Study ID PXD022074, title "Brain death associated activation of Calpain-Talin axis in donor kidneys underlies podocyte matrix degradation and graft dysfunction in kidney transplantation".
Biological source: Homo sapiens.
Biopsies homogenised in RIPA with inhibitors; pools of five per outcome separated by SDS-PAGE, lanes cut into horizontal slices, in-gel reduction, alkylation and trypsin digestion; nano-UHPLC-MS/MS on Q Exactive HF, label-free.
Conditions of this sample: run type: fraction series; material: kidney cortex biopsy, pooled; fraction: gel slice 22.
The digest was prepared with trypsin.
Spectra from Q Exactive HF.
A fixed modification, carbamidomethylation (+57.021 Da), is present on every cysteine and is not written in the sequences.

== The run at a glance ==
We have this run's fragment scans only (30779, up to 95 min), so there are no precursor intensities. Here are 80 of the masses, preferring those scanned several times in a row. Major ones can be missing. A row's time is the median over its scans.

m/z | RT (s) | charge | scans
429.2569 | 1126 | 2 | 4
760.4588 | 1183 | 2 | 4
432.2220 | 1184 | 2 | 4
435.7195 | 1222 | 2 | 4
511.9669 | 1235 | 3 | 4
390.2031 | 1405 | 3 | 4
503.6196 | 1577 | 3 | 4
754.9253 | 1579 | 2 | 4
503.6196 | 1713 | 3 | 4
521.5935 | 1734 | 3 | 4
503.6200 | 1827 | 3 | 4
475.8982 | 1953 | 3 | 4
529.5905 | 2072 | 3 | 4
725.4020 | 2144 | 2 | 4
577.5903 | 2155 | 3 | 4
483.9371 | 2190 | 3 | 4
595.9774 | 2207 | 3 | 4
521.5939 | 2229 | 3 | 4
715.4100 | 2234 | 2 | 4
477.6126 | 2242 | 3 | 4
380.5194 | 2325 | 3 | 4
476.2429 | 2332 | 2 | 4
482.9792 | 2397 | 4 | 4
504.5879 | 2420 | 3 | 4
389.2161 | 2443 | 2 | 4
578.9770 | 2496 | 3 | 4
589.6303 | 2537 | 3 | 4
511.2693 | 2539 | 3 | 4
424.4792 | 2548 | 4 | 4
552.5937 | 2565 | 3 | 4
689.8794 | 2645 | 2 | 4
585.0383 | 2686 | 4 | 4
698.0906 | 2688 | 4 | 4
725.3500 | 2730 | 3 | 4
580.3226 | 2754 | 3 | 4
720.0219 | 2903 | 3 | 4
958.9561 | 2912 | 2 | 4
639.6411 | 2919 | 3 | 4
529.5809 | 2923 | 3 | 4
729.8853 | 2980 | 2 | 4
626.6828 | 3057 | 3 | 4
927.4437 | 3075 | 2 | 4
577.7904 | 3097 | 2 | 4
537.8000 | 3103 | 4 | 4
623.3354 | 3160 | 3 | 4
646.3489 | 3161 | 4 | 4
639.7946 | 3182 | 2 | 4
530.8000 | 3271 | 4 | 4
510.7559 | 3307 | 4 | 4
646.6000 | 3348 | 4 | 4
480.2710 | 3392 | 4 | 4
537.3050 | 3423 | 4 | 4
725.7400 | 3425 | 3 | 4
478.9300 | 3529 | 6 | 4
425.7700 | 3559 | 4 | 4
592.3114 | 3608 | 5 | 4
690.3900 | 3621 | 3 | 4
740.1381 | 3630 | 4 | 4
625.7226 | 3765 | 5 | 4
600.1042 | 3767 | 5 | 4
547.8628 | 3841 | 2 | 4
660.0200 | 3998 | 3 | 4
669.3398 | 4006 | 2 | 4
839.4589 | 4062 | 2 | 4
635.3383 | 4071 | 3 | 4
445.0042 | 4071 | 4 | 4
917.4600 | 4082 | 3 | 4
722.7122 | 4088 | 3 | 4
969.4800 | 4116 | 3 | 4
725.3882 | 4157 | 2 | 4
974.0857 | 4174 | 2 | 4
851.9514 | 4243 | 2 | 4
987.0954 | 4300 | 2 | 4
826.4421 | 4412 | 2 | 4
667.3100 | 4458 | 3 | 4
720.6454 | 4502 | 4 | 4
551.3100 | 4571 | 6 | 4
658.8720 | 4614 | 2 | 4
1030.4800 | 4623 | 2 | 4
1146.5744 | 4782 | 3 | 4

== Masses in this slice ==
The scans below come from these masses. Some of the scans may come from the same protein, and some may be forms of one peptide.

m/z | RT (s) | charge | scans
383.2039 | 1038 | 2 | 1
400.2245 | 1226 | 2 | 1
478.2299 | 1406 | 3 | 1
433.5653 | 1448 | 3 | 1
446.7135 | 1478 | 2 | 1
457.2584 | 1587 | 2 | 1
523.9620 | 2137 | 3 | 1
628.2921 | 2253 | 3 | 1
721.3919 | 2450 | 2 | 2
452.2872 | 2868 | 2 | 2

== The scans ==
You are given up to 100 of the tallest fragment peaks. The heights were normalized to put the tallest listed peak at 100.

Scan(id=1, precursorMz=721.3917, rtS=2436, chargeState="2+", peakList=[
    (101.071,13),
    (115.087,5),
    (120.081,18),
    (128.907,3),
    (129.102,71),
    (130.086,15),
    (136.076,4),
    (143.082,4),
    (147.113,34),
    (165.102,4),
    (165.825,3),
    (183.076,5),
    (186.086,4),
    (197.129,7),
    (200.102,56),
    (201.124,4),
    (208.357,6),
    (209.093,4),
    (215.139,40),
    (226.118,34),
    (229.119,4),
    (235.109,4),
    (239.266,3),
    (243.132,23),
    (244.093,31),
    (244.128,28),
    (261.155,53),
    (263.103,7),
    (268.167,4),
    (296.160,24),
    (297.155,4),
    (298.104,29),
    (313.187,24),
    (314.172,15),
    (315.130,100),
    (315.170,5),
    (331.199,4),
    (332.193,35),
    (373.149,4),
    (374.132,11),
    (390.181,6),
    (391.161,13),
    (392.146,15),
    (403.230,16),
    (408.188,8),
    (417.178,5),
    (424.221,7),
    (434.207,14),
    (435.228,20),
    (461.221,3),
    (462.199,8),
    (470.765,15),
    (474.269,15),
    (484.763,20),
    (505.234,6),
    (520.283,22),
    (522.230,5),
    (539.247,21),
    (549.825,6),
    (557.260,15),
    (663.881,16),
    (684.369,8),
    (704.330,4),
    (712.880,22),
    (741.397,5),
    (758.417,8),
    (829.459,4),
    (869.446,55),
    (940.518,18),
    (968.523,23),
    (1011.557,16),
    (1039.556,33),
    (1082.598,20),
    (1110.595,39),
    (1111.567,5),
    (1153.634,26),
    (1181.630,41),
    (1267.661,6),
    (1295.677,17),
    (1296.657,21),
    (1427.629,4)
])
Assignments: 147.113 y1 +K, 261.155 y2 +N, 332.193 y3 +A, 403.230 y4 +A, 474.269 y5 +A, 758.417 y8 +GQV, 829.459 y9 +A, 549.825 y11 2+ +RI, 663.881 y13 2+ +LD, 229.119 b2 +DL, 684.369 b6, 741.397 b7 +G, 869.446 b8 +Q, 435.228 b8 2+, 968.523 b9 +V, 484.763 b9 2+, 1039.556 b10 +A, 520.283 b10 2+, 1110.595 b11 +A, 1181.630 b12 +A, 1295.677 b13 +N, 129.102 y1-H2O, 130.086 y1-NH3, 244.128 y2-NH3, 315.170 y3-NH3, 201.124 a2, 940.518 a9, 1011.557 a10, 1082.598 a11, 1153.634 a12, 712.880 p-NH3 2+, 313.187 internal VAAA, 101.071 immonium Q
Call: DLDRIAGQVAAANK (very high)
From: Small ribosomal subunit protein eS19 (RPS19, P39019)

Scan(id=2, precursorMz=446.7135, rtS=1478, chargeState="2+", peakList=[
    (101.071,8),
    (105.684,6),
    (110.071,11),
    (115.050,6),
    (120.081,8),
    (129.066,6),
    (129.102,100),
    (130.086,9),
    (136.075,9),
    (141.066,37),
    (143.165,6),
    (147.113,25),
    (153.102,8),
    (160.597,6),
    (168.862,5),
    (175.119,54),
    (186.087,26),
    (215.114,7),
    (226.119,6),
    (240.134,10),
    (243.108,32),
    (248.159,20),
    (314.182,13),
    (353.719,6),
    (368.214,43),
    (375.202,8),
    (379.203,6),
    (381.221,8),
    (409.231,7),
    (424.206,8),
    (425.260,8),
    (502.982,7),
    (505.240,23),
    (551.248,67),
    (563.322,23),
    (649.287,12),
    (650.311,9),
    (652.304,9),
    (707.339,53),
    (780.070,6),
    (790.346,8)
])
Assignments: 147.113 y1 +K, 248.159 y2 +T, 379.203 y3 +M, 551.248 y5 +GS(fo), 650.311 y6 +V, 707.339 y7 +G, 115.050 b2 +GG, 186.087 b3 +A, 243.108 b4 +G, 129.102 y1-H2O, 130.086 y1-NH3, 215.114 a4
Call: GGAGVGS(fo)MTK (high)
From: Small ribosomal subunit protein eS19 (RPS19, P39019)

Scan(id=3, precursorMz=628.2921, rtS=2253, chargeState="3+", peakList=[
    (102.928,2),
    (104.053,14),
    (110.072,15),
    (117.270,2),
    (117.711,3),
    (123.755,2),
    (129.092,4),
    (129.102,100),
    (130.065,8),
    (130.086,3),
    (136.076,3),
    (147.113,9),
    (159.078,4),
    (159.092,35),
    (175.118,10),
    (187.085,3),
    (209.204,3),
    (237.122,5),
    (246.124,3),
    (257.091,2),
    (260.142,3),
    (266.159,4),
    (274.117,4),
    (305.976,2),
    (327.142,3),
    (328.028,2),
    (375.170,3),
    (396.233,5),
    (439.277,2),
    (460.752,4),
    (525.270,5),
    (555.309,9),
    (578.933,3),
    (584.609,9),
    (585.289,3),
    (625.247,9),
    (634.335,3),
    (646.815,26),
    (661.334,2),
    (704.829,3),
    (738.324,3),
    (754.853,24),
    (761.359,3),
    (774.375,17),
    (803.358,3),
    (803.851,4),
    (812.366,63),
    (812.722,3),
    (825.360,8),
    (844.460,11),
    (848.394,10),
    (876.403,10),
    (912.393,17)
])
Assignments: 175.118 y1 +R, 396.233 y6 2+, 460.752 y7 2+ +E, 525.270 y8 2+ +E, 646.815 y10 2+ +NE, 754.853 y12 2+ +TD, 812.366 y13 2+ +D, 876.403 y14 2+ +K, 584.609 y14 3+, 260.142 b2 +MK, 375.170 b3 +D, 661.334 y5-NH3, 803.358 y13-H2O 2+, 803.851 y13-NH3 2+, 104.053 immonium M
Call: MKDTDNEEEIREAFR (very high)
From: Calmodulin-like protein 3 (CALML3, P27482)

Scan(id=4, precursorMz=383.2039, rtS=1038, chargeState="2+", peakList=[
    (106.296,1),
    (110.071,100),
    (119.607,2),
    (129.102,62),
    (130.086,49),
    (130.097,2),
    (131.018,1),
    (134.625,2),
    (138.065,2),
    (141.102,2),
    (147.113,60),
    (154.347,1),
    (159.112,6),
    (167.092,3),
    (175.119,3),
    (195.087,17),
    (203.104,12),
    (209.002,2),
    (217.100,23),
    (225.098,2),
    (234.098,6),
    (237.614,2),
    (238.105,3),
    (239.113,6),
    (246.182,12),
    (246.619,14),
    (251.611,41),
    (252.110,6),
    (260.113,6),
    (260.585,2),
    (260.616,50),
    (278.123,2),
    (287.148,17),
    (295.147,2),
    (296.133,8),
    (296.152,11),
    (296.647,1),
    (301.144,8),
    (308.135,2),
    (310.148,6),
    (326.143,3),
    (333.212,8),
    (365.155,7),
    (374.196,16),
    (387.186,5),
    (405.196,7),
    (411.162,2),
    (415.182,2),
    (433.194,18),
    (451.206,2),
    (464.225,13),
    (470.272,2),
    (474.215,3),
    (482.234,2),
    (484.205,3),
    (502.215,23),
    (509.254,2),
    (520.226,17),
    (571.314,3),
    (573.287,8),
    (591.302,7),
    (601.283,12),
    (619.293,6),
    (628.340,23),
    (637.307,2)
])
Assignments: 147.113 y1 +K, 246.182 y2 +V, 333.212 y3 +S, 470.272 y4 +H, 571.314 y5 +T, 628.340 y6 +G, 195.087 b2 +HG, 296.133 b3 +T, 433.194 b4 +H, 217.100 b4 2+, 520.226 b5 +S, 260.616 b5 2+, 619.293 b6 +V, 310.148 b6 2+, 129.102 y1-H2O, 130.086 y1-NH3, 278.123 b3-H2O, 415.182 b4-H2O, 502.215 b5-H2O, 251.611 b5-H2O 2+, 601.283 b6-H2O, 301.144 b6-H2O 2+, 167.092 a2, 405.196 a4, 591.302 a6, 374.196 p-H2O 2+, 225.098 internal HS, 239.113 internal TH, 308.135 internal THS-H2O, 326.143 internal THS, 110.071 immonium H
Call: HGTHSVK (very high)
From: Tubulointerstitial nephritis antigen-like (TINAGL1, Q9GZM7)

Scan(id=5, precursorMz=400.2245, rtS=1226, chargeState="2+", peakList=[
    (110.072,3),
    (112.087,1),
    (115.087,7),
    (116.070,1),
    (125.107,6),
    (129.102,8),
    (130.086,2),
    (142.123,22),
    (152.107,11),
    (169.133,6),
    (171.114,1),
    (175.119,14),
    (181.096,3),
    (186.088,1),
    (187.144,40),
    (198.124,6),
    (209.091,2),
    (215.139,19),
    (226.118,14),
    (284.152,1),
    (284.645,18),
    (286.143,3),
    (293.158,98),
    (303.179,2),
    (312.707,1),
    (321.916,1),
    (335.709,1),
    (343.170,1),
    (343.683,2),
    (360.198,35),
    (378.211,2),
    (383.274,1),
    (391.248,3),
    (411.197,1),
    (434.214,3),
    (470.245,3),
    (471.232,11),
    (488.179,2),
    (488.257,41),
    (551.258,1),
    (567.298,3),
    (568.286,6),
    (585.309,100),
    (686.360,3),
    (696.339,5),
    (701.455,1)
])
Assignments: 175.119 y1 +R, 303.179 y2 +Q, 360.198 y3 +G, 488.257 y4 +Q, 585.309 y5 +P, 293.158 y5 2+, 686.360 y6 +T, 343.683 y6 2+, 215.139 b2 +LT, 343.170 y3-NH3, 470.245 y4-H2O, 471.232 y4-NH3, 568.286 y5-NH3, 284.645 y5-NH3 2+, 187.144 a2, 186.088 internal QG, 198.124 internal PQ-CO, 226.118 internal PQ, 411.197 internal PQGQ, 112.087 immonium R-NH3
Call: LTPQGQR (very high)
From: Small ribosomal subunit protein eS19 (RPS19, P39019)

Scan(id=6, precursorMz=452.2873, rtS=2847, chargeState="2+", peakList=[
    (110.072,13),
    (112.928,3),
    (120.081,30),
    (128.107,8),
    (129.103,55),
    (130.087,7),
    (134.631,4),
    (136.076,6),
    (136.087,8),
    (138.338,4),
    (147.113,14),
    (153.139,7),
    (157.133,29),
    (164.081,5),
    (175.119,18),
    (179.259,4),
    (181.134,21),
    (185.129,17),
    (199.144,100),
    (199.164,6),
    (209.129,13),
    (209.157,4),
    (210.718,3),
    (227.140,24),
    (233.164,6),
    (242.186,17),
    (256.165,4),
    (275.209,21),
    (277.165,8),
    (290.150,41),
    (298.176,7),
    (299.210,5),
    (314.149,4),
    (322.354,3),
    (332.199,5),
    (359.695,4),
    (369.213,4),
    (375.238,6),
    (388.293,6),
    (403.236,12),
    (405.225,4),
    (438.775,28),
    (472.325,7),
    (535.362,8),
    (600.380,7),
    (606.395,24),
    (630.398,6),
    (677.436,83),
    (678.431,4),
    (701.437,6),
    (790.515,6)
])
Assignments: 147.113 y1 +K, 275.209 y2 +K, 388.293 y3 +L, 535.362 y4 +F, 606.395 y5 +A, 677.436 y6 +A, 790.515 y7 +L, 227.140 b2 +(ac)-AL, 298.176 b3 +A, 369.213 b4 +A, 129.103 y1-H2O, 130.087 y1-NH3, 209.129 b2-H2O, 199.144 a2, 157.133 internal LA-CO, 185.129 internal LA, 242.186 internal LK, 256.165 internal LAA, 290.150 internal AAF, 332.199 internal AFL, 403.236 internal LAAF, 120.081 immonium F
Call: (ac)-ALAAFLKK (high)
From: Small ribosomal subunit protein eS19 (RPS19, P39019)

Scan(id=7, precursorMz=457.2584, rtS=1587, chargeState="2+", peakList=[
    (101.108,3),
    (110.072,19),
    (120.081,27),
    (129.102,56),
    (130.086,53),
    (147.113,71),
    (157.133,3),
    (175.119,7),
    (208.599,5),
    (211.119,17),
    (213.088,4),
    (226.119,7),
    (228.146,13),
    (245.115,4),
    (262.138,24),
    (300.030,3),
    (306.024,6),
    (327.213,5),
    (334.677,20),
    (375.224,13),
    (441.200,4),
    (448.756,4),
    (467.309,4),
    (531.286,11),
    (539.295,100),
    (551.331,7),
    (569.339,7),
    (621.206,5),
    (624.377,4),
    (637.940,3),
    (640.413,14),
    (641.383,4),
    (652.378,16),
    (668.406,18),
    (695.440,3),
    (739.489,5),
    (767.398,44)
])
Assignments: 147.113 y1 +K, 262.138 y2 +D, 375.224 y3 +L, 228.146 b2 +AR, 327.213 b3 +V, 539.295 b5 +PD, 652.378 b6 +L, 767.398 b7 +D, 129.102 y1-H2O, 130.086 y1-NH3, 245.115 y2-NH3, 211.119 b2-NH3, 213.088 internal PD, 441.200 internal PDLD, 101.108 immonium K
Call: ARVPDLDK (very high)
From: Gamma-aminobutyric acid receptor-associated protein-like 1 (GABARAPL1, Q9H0R8)

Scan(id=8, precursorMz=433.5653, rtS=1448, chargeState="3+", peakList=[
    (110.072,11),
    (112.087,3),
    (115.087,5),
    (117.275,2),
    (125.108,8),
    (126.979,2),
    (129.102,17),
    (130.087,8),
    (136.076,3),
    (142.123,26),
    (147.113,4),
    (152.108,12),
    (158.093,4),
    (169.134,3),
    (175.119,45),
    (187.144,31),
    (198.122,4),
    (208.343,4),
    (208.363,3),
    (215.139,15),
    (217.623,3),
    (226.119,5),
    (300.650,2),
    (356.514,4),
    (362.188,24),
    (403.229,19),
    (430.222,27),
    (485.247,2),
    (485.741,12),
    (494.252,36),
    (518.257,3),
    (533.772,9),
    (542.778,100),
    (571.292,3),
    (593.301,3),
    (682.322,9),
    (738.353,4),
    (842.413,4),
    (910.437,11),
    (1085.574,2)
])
Relative to scan 5, the neutral mass is about 499.24 Da heavier. Shared peaks include scan 5's b2 and y1. Moved by the same mass, divided by the ion's charge: that scan's y5 2+ to 542.778 (y9 2+ here), y6 2+ to 593.301 (y10 2+ here).
Assignments: 175.119 y1 +R, 403.229 y3 +LD, 518.257 y4 +D, 430.222 y7 2+ +GQR, 494.252 y8 2+ +Q, 542.778 y9 2+ +P, 362.188 y9 3+, 593.301 y10 2+ +T, 215.139 b2 +LT, 158.093 y1-NH3, 842.413 y7-NH3, 485.247 y8-H2O 2+, 485.741 y8-NH3 2+, 533.772 y9-H2O 2+, 187.144 a2, 198.122 internal PQ-CO, 226.119 internal PQ, 682.322 internal PQGQRD, 112.087 immonium R-NH3
Call: LTPQGQRDLDR (very high)
From: Small ribosomal subunit protein eS19 (RPS19, P39019)

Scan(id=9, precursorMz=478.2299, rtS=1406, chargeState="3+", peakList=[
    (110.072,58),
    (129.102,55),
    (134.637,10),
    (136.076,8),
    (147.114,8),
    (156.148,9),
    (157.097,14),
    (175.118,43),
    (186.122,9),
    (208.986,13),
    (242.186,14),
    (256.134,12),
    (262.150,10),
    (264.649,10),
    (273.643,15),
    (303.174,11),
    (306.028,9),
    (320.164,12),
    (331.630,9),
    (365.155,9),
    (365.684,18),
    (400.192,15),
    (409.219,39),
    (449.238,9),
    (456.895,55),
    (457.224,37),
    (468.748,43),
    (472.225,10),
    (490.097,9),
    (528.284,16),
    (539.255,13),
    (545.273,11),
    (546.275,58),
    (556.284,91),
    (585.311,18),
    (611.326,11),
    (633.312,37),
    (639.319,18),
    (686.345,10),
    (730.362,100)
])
Assignments: 175.118 y1 +R, 262.150 y2 +S, 409.219 y3 +F, 546.275 y4 +H, 273.643 y4 2+, 633.312 y5 +S, 730.362 y6 +P, 365.684 y6 2+, 400.192 b3 +QRN(deam), 556.284 b5 +GV, 539.255 b5-NH3, 639.319 b6-CH4SO, 456.895 p-CH4SO 3+, 472.225 p-H2O 3+, 129.102 internal GV-CO, 157.097 internal GV, 110.072 immonium H
Call: QRN(deam)GVM(ox)PSHFSR (very high)
From: Small ribosomal subunit protein eS19 (RPS19, P39019)

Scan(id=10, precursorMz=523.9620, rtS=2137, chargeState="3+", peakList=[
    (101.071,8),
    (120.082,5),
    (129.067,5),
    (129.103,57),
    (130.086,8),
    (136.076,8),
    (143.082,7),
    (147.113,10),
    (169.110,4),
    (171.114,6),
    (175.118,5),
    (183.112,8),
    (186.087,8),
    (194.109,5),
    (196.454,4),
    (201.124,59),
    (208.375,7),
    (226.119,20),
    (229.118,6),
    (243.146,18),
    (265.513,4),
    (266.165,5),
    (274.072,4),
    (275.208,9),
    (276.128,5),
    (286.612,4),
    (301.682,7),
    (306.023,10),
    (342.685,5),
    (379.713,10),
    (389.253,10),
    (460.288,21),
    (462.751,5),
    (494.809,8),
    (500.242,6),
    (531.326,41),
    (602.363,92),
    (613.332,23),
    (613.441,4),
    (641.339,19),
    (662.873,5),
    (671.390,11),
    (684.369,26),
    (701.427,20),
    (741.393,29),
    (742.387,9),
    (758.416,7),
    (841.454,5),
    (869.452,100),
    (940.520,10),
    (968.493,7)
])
Against scan 1, this peptide measures about 128.10 Da heavier. Shared peaks include scan 1's b2, b6, b7, b8 and y1. Shifted by that mass: that scan's y2 to 389.253 (y3 here), y3 to 460.288 (y4 here), y4 to 531.326 (y5 here), y5 to 602.363 (y6 here).
Assignments: 147.113 y1 +K, 275.208 y2 +K, 389.253 y3 +N, 460.288 y4 +A, 531.326 y5 +A, 266.165 y5 2+, 602.363 y6 +A, 301.682 y6 2+, 701.427 y7 +V, 671.390 y13 2+, 229.118 b2 +DL, 500.242 b4 +DR, 613.332 b5 +I, 684.369 b6 +A, 342.685 b6 2+, 741.393 b7 +G, 869.452 b8 +Q, 129.103 y1-H2O, 130.086 y1-NH3, 940.520 y10-NH3, 662.873 y13-NH3 2+, 201.124 a2, 841.454 a8, 129.067 internal AG, 143.082 internal AA, 171.114 internal VA, 186.087 internal GQ, 243.146 internal NK, 101.071 immonium Q
Call: DLDRIAGQVAAANKK (very high)
From: Small ribosomal subunit protein eS19 (RPS19, P39019)

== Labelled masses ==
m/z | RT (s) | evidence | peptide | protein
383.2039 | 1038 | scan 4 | HGTHSVK | TINAGL1
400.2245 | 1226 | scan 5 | LTPQGQR | RPS19
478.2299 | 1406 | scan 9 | QRN(deam)GVM(ox)PSHFSR | RPS19
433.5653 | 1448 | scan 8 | LTPQGQRDLDR | RPS19
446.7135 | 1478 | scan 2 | GGAGVGS(fo)MTK | RPS19
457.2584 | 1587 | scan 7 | ARVPDLDK | GABARAPL1
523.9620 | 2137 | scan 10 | DLDRIAGQVAAANKK | RPS19
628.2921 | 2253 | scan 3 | MKDTDNEEEIREAFR | CALML3
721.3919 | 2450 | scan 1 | DLDRIAGQVAAANK | RPS19
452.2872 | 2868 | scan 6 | (ac)-ALAAFLKK | RPS19

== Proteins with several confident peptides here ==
- Scans 1, 2, 5, 6, 8, 9 and 10: 7 peptides of Small ribosomal subunit protein eS19 (RPS19, P39019). These scans cover residues 17-24, 68-77, 83-94 and 123-144 of its 145 residues.